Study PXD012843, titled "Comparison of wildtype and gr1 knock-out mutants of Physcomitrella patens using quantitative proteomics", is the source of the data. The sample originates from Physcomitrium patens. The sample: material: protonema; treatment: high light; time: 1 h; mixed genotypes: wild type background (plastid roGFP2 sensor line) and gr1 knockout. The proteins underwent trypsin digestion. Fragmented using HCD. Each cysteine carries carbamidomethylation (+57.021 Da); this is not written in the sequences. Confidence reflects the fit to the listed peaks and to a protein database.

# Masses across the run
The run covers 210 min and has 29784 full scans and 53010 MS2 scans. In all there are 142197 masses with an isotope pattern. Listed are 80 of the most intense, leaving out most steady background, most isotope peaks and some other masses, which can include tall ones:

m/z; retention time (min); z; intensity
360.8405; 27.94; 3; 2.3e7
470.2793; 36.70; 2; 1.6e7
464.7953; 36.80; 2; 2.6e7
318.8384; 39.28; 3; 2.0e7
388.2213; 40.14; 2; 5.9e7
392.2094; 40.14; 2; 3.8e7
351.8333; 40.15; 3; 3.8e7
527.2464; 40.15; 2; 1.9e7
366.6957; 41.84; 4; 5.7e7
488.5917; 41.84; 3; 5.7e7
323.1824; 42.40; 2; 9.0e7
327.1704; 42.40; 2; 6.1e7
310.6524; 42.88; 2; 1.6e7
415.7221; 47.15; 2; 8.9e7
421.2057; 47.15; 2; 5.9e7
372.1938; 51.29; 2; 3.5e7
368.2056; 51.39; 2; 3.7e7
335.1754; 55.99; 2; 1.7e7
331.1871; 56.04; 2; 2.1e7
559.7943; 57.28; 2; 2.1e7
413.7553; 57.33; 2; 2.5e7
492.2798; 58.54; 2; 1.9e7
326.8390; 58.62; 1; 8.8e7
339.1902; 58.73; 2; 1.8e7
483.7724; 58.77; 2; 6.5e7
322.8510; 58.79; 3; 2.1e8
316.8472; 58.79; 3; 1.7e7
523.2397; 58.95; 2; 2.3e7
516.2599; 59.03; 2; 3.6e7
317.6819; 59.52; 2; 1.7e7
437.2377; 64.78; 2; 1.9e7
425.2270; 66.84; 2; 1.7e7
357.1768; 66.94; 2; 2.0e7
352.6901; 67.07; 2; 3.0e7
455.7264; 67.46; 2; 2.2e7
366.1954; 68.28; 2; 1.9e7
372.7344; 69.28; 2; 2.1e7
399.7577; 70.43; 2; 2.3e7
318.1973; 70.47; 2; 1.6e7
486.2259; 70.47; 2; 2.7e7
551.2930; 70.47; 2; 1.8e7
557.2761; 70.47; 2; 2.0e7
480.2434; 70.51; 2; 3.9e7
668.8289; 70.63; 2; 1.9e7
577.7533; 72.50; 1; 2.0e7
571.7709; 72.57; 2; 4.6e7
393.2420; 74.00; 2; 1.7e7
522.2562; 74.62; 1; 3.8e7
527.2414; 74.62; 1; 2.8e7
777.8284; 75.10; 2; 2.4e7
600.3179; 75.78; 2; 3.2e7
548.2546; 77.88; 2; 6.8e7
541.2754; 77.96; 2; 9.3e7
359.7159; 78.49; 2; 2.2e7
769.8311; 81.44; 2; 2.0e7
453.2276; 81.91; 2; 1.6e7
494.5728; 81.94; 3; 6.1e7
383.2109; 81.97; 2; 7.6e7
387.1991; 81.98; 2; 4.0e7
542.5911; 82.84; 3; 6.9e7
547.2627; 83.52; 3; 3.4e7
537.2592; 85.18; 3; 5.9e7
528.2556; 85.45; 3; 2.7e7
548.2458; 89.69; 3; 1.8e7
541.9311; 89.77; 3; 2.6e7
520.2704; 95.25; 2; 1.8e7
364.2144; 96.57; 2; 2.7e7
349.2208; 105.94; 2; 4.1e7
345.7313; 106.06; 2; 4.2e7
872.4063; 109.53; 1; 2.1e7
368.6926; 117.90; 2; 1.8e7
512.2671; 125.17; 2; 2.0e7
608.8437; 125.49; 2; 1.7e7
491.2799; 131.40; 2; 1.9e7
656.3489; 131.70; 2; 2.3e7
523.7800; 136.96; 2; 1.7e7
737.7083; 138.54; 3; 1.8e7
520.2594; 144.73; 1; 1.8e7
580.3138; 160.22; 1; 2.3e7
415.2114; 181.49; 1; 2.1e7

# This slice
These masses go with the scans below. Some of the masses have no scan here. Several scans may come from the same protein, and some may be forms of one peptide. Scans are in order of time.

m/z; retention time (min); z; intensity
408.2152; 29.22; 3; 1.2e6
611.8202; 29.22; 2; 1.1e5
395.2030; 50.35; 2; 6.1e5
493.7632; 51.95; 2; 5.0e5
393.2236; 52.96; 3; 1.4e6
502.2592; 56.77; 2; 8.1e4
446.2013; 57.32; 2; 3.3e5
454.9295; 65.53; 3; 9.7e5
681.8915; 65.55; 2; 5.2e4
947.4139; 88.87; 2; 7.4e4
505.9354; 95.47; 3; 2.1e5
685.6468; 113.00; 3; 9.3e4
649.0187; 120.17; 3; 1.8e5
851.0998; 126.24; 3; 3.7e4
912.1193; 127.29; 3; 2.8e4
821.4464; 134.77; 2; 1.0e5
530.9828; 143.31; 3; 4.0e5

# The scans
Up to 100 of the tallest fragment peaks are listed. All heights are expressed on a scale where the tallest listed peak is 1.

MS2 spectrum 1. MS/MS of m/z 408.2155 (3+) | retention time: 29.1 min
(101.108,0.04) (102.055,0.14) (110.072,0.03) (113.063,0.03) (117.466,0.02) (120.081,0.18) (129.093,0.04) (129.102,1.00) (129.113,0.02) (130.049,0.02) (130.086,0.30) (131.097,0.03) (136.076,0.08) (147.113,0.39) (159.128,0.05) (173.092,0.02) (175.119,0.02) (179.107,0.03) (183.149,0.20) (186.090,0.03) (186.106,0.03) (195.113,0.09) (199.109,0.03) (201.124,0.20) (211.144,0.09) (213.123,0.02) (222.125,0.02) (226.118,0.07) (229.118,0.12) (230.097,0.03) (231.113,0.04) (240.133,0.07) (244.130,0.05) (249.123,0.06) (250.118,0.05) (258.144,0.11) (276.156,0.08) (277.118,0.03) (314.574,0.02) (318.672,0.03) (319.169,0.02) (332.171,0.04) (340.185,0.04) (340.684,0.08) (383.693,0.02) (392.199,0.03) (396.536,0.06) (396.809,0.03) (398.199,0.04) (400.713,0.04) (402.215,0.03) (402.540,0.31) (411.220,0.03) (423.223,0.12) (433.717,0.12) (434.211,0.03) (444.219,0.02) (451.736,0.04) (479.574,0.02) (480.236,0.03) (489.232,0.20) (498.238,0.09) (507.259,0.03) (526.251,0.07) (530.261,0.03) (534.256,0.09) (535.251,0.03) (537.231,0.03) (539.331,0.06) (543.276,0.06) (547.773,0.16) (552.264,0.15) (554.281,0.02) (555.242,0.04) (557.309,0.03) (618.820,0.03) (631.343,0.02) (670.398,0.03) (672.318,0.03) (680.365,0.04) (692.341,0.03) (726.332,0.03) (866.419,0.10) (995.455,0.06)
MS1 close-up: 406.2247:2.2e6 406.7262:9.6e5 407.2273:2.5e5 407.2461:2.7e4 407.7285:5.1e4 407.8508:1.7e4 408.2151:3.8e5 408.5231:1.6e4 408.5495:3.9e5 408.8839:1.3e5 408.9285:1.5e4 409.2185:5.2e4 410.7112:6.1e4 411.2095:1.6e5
Labelled peaks: 147.11 y1 +K; 276.16 y2 +E; 423.22 y3 +F; 552.26 y4 +E; 680.37 y5 +K; 340.68 y5²⁺; 398.20 y6²⁺ +D; 866.42 y7 +A; 433.72 y7²⁺; 995.46 y8 +E; 498.24 y8²⁺; 547.77 y9²⁺ +V; 543.28 b5; 400.71 b7²⁺ +KE; 129.10 y1-H2O; 130.09 y1-NH3; 258.14 y2-H2O; 534.26 y4-H2O; 332.17 y5-NH3²⁺; 489.23 y8-H2O²⁺; 211.14 b2-NH3; 340.19 b3-NH3; 411.22 b4-NH3; 526.25 b5-NH3; 392.20 b7-NH3²⁺; 530.26 b9-NH3²⁺; 101.11 a1; 402.22 parent-H2O³⁺; 402.54 parent-NH3³⁺; 201.12 internal-VE-CO; 229.12 internal-VE; 244.13 internal-DK; 249.12 internal-EF-CO; 277.12 internal-EF; 102.06 immonium E; 120.08 immonium F
Candidate sequences:
1. KVEADKEFEK - 0.99
Protein: Hyaluronan/mRNA-binding protein domain-containing protein (LOC112293191, A9U338)

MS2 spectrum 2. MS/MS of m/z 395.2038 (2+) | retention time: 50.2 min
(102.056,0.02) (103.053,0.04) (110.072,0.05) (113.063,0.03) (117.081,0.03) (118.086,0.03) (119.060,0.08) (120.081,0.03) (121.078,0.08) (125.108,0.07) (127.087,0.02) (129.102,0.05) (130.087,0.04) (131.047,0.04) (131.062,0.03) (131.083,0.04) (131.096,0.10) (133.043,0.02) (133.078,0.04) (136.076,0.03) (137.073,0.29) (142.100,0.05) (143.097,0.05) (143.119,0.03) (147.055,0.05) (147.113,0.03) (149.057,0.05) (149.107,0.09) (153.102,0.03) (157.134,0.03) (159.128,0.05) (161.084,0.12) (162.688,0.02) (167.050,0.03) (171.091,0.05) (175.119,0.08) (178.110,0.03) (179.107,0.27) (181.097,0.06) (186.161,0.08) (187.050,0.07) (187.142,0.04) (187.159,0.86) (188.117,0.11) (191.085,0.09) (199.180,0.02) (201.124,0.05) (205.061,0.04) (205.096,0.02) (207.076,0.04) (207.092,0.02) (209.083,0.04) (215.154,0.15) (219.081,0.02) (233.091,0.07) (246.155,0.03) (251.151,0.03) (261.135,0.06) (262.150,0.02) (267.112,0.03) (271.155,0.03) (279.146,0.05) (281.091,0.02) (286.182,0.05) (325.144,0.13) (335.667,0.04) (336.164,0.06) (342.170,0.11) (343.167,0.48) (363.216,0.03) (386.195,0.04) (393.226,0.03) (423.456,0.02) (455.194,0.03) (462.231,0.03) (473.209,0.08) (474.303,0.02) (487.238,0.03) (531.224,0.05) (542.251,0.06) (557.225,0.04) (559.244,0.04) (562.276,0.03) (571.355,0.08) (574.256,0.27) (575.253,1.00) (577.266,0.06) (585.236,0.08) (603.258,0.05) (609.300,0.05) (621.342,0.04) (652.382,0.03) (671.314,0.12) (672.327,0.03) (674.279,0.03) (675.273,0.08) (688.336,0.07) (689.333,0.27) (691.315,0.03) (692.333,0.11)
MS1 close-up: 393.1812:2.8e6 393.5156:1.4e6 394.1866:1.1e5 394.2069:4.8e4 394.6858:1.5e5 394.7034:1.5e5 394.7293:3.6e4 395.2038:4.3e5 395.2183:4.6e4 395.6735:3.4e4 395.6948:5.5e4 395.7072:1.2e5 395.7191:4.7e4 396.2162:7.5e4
Labelled peaks: none made
Candidate sequences: unidentified

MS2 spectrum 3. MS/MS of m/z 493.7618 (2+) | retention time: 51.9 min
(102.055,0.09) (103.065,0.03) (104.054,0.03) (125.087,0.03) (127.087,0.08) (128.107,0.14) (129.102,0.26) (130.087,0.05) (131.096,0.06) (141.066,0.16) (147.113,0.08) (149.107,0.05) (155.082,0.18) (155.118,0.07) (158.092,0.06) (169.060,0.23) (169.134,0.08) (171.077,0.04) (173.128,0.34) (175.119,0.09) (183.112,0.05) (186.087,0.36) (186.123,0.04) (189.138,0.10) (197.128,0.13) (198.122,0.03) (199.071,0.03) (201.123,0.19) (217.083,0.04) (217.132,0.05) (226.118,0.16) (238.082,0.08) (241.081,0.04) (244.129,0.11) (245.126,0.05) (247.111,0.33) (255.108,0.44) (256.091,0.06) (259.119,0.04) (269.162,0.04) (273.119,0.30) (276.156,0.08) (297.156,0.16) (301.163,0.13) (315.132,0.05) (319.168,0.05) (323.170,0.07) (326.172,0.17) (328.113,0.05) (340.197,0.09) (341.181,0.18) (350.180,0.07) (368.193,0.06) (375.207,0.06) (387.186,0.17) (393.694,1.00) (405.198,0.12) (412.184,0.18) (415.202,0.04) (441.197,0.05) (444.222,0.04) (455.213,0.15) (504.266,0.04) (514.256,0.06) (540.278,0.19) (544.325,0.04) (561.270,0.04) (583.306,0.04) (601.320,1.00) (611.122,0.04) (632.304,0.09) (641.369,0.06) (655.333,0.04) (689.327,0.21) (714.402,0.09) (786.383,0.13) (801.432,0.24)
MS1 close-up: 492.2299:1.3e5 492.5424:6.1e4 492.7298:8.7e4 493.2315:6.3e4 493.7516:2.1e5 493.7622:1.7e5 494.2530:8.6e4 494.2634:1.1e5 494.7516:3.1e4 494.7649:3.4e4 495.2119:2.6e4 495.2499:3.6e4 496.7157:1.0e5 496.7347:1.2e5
Labelled peaks: 147.11 y1 +K; 276.16 y2 +E; 405.20 y3 +E; 504.27 y4 +V; 601.32 y5 +P; 301.16 y5²⁺; 714.40 y6 +I; 801.43 y7 +S; 186.09 b2 +AN; 273.12 b3 +S; 129.10 y1-H2O; 130.09 y1-NH3; 387.19 y3-H2O; 583.31 y5-H2O; 169.06 b2-NH3; 255.11 b3-H2O; 256.09 b3-NH3; 368.19 b4-H2O; 158.09 a2; 245.13 a3; 326.17 internal-PVE; 455.21 internal-PVEE; 102.06 immonium E
Candidate sequences:
1. ANSIPVEEK - 0.99
Protein: Hyaluronan/mRNA-binding protein domain-containing protein (LOC112293191, A9U338)

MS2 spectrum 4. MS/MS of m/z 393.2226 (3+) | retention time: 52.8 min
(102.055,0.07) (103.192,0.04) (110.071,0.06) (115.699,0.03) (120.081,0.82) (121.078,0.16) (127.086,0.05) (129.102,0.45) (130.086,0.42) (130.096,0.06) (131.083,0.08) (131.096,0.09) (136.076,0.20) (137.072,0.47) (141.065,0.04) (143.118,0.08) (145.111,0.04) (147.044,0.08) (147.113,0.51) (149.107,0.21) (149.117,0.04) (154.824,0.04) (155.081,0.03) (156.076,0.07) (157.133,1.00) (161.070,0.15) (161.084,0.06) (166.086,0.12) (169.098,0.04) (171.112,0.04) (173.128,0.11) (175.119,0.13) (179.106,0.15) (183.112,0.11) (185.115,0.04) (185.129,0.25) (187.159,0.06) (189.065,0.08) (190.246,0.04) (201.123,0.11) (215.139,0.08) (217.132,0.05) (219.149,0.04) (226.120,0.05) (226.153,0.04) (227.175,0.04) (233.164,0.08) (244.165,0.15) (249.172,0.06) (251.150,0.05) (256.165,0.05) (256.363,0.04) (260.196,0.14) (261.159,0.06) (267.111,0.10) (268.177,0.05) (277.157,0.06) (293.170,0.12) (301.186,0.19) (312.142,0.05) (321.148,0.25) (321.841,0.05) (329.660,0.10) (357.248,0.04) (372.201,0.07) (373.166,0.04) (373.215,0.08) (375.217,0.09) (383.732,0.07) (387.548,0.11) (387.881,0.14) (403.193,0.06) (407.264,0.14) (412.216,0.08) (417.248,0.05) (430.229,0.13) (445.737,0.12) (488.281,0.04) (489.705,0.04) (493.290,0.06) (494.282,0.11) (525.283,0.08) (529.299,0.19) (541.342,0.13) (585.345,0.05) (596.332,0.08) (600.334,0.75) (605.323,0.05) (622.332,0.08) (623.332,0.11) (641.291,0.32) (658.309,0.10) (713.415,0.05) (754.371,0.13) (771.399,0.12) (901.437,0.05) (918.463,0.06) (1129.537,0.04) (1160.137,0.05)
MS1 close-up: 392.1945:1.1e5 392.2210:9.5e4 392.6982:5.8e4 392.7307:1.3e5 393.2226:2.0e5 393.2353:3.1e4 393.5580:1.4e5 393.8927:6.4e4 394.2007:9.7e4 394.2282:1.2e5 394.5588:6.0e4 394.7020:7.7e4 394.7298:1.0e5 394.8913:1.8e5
Labelled peaks: 147.11 y1 +K; 260.20 y2 +I; 407.26 y3 +F; 525.28 y8²⁺; 658.31 b5; 329.66 b5²⁺; 771.40 b6 +I; 918.46 b7 +F; 129.10 y1-H2O; 130.09 y1-NH3; 268.18 b2-NH3; 641.29 b5-NH3; 321.15 b5-NH3²⁺; 754.37 b6-NH3; 901.44 b7-NH3; 387.55 parent-NH3³⁺; 102.06 immonium E; 120.08 immonium F; 387.88 parent-NH3³⁺ isotope
Candidate sequences:
1. KREEDIFIK - 0.95
Protein: Hyaluronan/mRNA-binding protein domain-containing protein (LOC112293191, A9U338)

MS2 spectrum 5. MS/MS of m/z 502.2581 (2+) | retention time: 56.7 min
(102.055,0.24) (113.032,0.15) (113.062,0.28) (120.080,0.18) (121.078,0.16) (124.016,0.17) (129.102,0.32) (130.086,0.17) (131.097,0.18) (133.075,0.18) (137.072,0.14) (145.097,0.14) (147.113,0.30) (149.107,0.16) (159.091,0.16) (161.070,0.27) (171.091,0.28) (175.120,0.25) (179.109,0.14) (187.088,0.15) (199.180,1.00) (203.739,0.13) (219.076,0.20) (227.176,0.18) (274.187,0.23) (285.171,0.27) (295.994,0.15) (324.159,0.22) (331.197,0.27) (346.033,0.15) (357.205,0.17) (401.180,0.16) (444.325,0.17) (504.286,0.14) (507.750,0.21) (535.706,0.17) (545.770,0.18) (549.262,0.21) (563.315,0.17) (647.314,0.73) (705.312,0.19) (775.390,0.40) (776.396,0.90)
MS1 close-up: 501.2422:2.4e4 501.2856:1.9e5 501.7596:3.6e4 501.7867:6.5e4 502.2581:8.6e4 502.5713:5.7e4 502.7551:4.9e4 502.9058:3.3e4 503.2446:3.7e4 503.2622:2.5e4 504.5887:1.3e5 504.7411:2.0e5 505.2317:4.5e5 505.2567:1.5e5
Labelled peaks: none made
Candidate sequences: not identified

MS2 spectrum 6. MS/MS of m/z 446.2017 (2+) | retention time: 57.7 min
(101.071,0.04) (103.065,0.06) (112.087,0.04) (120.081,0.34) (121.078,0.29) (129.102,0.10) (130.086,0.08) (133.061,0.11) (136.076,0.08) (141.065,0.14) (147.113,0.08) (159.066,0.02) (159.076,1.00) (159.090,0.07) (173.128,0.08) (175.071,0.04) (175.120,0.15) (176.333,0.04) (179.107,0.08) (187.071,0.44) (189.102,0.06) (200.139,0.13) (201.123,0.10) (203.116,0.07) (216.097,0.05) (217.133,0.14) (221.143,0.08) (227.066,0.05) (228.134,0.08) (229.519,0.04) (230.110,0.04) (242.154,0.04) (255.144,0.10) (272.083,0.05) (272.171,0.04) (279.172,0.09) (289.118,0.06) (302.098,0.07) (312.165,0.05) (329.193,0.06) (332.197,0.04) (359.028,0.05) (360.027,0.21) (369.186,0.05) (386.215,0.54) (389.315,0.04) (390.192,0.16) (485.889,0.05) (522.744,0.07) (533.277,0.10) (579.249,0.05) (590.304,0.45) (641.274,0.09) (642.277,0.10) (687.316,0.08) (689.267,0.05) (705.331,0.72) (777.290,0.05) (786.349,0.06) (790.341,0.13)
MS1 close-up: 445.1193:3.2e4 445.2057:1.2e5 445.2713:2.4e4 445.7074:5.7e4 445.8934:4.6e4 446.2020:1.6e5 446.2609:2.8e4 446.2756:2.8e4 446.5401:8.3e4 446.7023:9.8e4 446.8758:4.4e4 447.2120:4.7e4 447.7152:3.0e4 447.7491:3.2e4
Labelled peaks: 175.12 y1 +R; 272.17 y2 +P; 329.19 y3 +G; 386.22 y4 +G; 533.28 y5 +F; 590.30 y6 +G; 705.33 y7 +D; 187.07 b2 +DA; 302.10 b3 +D; 255.14 y2-NH3; 312.17 y3-NH3; 369.19 y4-NH3; 687.32 y7-H2O; 159.08 a2; 112.09 immonium R-NH3; 120.08 immonium F
Candidate sequences:
1. DADGFGGPR - 0.99
Protein: Hyaluronan/mRNA-binding protein domain-containing protein (LOC112293191, A9U338)

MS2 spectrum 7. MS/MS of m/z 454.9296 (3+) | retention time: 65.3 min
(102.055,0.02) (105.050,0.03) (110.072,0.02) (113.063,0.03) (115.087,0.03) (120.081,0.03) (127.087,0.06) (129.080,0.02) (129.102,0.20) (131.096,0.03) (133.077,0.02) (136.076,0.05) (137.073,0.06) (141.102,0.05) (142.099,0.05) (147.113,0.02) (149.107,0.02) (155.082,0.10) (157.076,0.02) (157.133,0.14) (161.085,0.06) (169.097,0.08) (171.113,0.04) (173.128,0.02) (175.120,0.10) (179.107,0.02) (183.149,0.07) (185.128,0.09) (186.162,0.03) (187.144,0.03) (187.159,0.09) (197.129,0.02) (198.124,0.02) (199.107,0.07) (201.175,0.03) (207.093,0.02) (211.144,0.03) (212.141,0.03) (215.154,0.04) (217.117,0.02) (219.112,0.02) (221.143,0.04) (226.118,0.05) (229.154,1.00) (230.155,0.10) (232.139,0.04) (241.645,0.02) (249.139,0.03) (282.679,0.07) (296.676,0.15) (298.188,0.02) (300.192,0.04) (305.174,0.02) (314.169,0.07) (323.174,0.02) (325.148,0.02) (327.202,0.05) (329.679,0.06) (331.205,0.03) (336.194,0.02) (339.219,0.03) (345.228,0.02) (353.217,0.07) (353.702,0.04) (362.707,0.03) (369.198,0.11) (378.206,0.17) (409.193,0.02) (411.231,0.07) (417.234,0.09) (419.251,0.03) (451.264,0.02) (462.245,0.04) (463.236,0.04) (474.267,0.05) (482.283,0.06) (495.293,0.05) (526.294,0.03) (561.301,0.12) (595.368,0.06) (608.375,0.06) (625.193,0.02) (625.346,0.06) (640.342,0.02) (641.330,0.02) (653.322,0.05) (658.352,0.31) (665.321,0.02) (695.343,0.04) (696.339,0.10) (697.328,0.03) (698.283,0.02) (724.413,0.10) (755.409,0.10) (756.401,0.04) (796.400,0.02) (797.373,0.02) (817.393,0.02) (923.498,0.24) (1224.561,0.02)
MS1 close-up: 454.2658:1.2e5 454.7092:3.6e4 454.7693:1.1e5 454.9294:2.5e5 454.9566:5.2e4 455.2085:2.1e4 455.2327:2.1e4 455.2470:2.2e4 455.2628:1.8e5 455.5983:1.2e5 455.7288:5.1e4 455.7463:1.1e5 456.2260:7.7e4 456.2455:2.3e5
Labelled peaks: 175.12 y1 +R; 345.23 y3 +AV; 474.27 y4 +E; 561.30 y5 +S; 658.35 y6 +P; 329.68 y6²⁺; 755.41 y7 +P; 378.21 y7²⁺; 923.50 y9 +PA; 462.25 y9²⁺; 526.29 y10²⁺ +K; 625.35 y12²⁺ +PT; 417.23 y12³⁺; 211.14 b2 +LP; 608.38 b6; 353.22 b7²⁺ +P; 640.34 y6-H2O; 641.33 y6-NH3; 369.20 y7-H2O²⁺; 183.15 a2; 327.20 internal-PTK; 495.29 internal-PTKPA; 102.06 immonium E
Candidate sequences:
1. LPTKPAPPSEAVR - 0.99
Protein: Hyaluronan/mRNA-binding protein domain-containing protein (LOC112293191, A9U338)

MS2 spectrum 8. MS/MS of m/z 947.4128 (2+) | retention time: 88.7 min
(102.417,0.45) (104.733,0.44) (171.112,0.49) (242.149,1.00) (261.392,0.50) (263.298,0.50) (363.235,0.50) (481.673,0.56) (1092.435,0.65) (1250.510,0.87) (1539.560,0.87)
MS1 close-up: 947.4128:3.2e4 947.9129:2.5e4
Labelled peaks: 1092.44 y9; 1250.51 y11 +SA; 1539.56 y13 +CE; 171.11 b2 +VA; 242.15 b3 +A
Candidate sequences:
1. VAALCESANEDVSEDER - 0.90
Protein: Malonyl-CoA:ACP transacylase (MAT) domain-containing protein (LOC112273646, A0A7I4C118)

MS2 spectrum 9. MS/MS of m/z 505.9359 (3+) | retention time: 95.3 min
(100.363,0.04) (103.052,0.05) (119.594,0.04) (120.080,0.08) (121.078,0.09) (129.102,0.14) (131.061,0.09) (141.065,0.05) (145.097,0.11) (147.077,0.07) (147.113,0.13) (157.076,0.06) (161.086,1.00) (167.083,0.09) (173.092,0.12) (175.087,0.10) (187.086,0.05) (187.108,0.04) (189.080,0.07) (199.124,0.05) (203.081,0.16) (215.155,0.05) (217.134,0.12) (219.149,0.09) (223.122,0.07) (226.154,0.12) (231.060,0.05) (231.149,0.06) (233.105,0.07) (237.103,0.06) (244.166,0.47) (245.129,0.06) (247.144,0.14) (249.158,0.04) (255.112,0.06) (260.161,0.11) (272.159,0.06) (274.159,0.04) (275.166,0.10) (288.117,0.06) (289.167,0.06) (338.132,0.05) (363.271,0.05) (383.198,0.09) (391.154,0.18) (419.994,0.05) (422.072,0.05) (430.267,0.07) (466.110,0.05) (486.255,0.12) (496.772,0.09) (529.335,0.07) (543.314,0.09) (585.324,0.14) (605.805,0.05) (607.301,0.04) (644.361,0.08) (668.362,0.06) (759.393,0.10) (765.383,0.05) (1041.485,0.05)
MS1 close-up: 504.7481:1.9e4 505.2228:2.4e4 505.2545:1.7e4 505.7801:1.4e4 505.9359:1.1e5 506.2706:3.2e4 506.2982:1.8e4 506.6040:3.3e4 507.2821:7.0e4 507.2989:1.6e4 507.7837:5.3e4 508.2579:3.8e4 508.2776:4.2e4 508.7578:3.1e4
Labelled peaks: 147.11 y1 +K; 244.17 y2 +P; 430.27 y4 +SV; 529.34 y5 +V; 644.36 y6 +D; 759.39 y7 +D; 486.26 b4; 585.32 b5 +V; 129.10 y1-H2O; 226.15 y2-H2O; 668.36 b6-H2O; 272.16 internal-VTA; 288.12 internal-TAD
Candidate sequences:
1. KEDLVTADDVSVPK - 0.99
Protein: Calnexin (LOC112290630, A0A2K1JLV1)

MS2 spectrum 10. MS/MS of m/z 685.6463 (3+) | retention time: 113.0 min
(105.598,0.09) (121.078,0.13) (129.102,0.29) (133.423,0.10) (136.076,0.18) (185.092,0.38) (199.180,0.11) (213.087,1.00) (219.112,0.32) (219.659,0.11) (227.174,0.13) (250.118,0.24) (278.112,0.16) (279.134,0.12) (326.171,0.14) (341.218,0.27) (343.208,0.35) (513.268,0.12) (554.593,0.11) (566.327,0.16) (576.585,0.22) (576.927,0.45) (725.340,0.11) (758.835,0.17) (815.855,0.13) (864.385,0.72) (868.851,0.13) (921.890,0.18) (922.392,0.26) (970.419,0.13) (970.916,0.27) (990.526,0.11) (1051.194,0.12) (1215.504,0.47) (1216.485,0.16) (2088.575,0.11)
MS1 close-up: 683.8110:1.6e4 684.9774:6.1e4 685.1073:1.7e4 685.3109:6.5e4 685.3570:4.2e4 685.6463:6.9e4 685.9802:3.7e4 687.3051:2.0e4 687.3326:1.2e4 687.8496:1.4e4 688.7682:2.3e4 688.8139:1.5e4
Labelled peaks: 343.21 y3 +APR; 1215.50 y10; 815.86 y14²⁺; 864.39 y15²⁺ +P; 576.59 y15³⁺; 921.89 y16²⁺ +D; 970.42 y17²⁺ +P; 326.17 b3 +IPD; 513.27 internal-PDATK; 922.39 y16²⁺ isotope; 970.92 y17²⁺ isotope
Candidate sequences:
1. IPDPDATKPDDWDEDAPR with an M+2 precursor - 0.90
Protein: Calnexin (LOC112290630, A0A2K1JLV1)

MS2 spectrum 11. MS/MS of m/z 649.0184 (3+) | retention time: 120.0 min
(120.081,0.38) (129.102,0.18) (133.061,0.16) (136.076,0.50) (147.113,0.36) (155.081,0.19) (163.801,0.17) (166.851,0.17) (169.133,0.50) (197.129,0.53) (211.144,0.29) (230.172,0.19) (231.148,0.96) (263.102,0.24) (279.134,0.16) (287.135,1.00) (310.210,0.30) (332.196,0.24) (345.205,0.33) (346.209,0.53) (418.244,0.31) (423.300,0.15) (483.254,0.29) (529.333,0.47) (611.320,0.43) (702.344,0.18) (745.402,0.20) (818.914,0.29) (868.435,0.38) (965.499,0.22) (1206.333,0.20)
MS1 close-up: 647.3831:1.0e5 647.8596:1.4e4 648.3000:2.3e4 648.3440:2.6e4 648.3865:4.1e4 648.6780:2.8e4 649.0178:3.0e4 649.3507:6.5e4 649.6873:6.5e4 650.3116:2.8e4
Labelled peaks: 147.11 y1 +K; 529.33 y5; 868.44 y8 +HSD; 965.50 y9 +P; 483.25 y9²⁺; 611.32 y18³⁺; 211.14 b2 +IP; 310.21 b3 +V; 423.30 b4 +I; 129.10 y1-H2O
Candidate sequences:
1. IPVISNVDAAPHSDPATIK - 0.90
Protein: Malonyl-CoA:ACP transacylase (MAT) domain-containing protein (LOC112273646, A0A7I4C118)

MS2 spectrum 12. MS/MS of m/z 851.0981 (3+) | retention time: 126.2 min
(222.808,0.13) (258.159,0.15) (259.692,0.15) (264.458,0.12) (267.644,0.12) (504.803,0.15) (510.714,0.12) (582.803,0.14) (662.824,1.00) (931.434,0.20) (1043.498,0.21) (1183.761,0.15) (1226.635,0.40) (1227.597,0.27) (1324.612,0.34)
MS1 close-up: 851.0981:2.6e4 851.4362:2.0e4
Labelled peaks: 1043.50 y10; 1227.60 y12 +PS; 1324.61 y13 +P; 662.82 y13²⁺; 1226.64 b11
Candidate sequences:
1. KLPEELCASVVPPSPSAEPSEQAK with an M+1 precursor - 0.60
Protein: allene-oxide cyclase (LOC112280616, A9RB27), if the peptide is right

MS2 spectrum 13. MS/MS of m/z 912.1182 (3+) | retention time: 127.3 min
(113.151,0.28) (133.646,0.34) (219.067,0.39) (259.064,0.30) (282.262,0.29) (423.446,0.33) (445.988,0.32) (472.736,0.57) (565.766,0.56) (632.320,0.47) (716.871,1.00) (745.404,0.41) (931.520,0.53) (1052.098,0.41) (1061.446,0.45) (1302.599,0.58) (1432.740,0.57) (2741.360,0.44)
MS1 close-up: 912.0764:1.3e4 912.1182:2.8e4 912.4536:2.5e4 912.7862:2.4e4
Labelled peaks: 632.32 y6; 745.40 y7 +I; 931.52 y9 +SV; 1432.74 y14; 716.87 y14²⁺; 472.74 b9²⁺; 565.77 b11²⁺ +AD; 1302.60 b13 +AT
Candidate sequences:
1. LRGEAM(+15.99)QAAADATPSAM(+15.99)VSVIGLDAEK - 0.60
Protein: Malonyl-CoA:ACP transacylase (MAT) domain-containing protein (LOC112273646, A0A7I4C118), if the peptide is right

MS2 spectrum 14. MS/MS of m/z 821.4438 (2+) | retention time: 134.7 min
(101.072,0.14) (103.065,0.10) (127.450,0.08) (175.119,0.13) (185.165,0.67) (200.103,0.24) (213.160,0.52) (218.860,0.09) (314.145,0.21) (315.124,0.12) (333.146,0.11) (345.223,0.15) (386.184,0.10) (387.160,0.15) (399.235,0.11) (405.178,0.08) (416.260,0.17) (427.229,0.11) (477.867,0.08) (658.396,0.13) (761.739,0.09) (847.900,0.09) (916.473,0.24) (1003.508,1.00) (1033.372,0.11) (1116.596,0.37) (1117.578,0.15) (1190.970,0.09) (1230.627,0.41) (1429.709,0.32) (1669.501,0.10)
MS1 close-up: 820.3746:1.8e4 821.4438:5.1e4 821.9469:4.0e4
Labelled peaks: 175.12 y1 +R; 345.22 y3 +GL; 416.26 y4 +A; 658.40 y6 +EI; 916.47 y8 +EE; 1003.51 y9 +S; 1116.60 y10 +L; 1230.63 y11 +N; 1429.71 y13 +AQ; 213.16 b2 +VI; 399.24 y4-NH3; 185.17 a2; 200.10 internal-AQ; 314.15 internal-AQN; 427.23 internal-IAQN; 101.07 immonium Q
Candidate sequences:
1. VIAQNLSEEEIAGLR - 0.99
Protein: non-specific serine/threonine protein kinase (CPK3, A7X9L7)

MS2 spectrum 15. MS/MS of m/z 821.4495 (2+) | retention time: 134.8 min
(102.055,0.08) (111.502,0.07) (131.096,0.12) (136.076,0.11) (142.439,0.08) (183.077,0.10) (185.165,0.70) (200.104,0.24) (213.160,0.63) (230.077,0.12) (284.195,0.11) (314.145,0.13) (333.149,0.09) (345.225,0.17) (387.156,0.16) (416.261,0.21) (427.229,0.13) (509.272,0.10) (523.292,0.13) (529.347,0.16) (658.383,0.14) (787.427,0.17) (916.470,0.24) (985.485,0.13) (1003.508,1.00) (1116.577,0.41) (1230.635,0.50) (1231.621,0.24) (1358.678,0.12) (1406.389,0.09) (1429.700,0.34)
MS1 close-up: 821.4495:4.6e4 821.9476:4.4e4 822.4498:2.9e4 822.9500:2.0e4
Same precursor as scan 14 and at about the same time. The peaks in common include scan 14's y3, y4, y6, y8, y9, y10, y11 and y13.
Labelled peaks: 345.23 y3 +GLR; 416.26 y4 +A; 529.35 y5 +I; 658.38 y6 +E; 787.43 y7 +E; 916.47 y8 +E; 1003.51 y9 +S; 1116.58 y10 +L; 1230.64 y11 +N; 1358.68 y12 +Q; 1429.70 y13 +A; 213.16 b2 +VI; 284.20 b3 +A; 985.49 y9-H2O; 509.27 b5-NH3; 185.17 a2; 200.10 internal-AQ; 314.15 internal-AQN; 427.23 internal-IAQN; 102.06 immonium E
Candidate sequences:
1. VIAQNLSEEEIAGLR - 0.90
Protein: non-specific serine/threonine protein kinase (CPK3, A7X9L7)

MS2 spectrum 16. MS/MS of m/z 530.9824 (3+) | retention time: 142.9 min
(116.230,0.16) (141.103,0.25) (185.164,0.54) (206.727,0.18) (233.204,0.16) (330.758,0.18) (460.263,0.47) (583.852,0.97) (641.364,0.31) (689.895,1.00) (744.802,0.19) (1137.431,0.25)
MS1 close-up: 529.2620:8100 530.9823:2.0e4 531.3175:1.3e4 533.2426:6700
Labelled peaks: 583.85 y10²⁺; 641.36 y11²⁺ +D; 689.90 y12²⁺ +P; 460.26 y12³⁺; 185.16 a2
Candidate sequences:
1. VIPDIRPGDVIQLR - 0.60
Protein: a variant or close relative of Plastid ribosomal protein L19 (LOC112276428, A0A2K1IGI8), if the peptide is right

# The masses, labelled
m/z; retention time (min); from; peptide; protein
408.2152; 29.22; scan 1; KVEADKEFEK; Hyaluronan/mRNA-binding protein domain-containing protein (A9U338)
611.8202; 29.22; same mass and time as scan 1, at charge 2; KVEADKEFEK; Hyaluronan/mRNA-binding protein domain-containing protein (A9U338)
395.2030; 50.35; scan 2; unassigned; -
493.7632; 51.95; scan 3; ANSIPVEEK; Hyaluronan/mRNA-binding protein domain-containing protein (A9U338)
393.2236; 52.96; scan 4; KREEDIFIK; Hyaluronan/mRNA-binding protein domain-containing protein (A9U338)
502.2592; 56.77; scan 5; unassigned; -
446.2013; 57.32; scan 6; DADGFGGPR; Hyaluronan/mRNA-binding protein domain-containing protein (A9U338)
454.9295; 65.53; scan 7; LPTKPAPPSEAVR; Hyaluronan/mRNA-binding protein domain-containing protein (A9U338)
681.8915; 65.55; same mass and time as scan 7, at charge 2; LPTKPAPPSEAVR; Hyaluronan/mRNA-binding protein domain-containing protein (A9U338)
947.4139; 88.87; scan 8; VAALCESANEDVSEDER; Malonyl-CoA:ACP transacylase (MAT) domain-containing protein (A0A7I4C118)
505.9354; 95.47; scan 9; KEDLVTADDVSVPK; Calnexin (A0A2K1JLV1)
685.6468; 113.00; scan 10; IPDPDATKPDDWDEDAPR with an M+2 precursor; Calnexin (A0A2K1JLV1)
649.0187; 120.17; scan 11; IPVISNVDAAPHSDPATIK; Malonyl-CoA:ACP transacylase (MAT) domain-containing protein (A0A7I4C118)
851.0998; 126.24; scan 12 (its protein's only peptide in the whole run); KLPEELCASVVPPSPSAEPSEQAK with an M+1 precursor (uncertain); allene-oxide cyclase (A9RB27), if the peptide is right (rests on one peptide)
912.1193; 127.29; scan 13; LRGEAM(+15.99)QAAADATPSAM(+15.99)VSVIGLDAEK (uncertain); Malonyl-CoA:ACP transacylase (MAT) domain-containing protein (A0A7I4C118), if the peptide is right
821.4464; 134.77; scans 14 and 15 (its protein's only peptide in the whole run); VIAQNLSEEEIAGLR; CPK3 (rests on one peptide)
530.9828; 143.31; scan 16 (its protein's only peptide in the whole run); VIPDIRPGDVIQLR (uncertain); a variant or close relative of Plastid ribosomal protein L19 (A0A2K1IGI8), if the peptide is right (rests on one peptide)

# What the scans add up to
- Scans 1, 3, 4, 6 and 7: 5 peptides of Hyaluronan/mRNA-binding protein domain-containing protein (LOC112293191, A9U338). These scans cover residues 25-33, 48-60, 111-119, 274-283 and 291-299 of its 403 residues.
- Scans 8 and 11: 2 peptides of Malonyl-CoA:ACP transacylase (MAT) domain-containing protein (LOC112273646, A0A7I4C118). These scans cover residues 232-248 and 319-337 of its 393 residues. Scan 13 may belong here too.
- Scans 9 and 10: 2 peptides of Calnexin (LOC112290630, A0A2K1JLV1). These scans cover residues 240-257 and 505-518 of its 548 residues.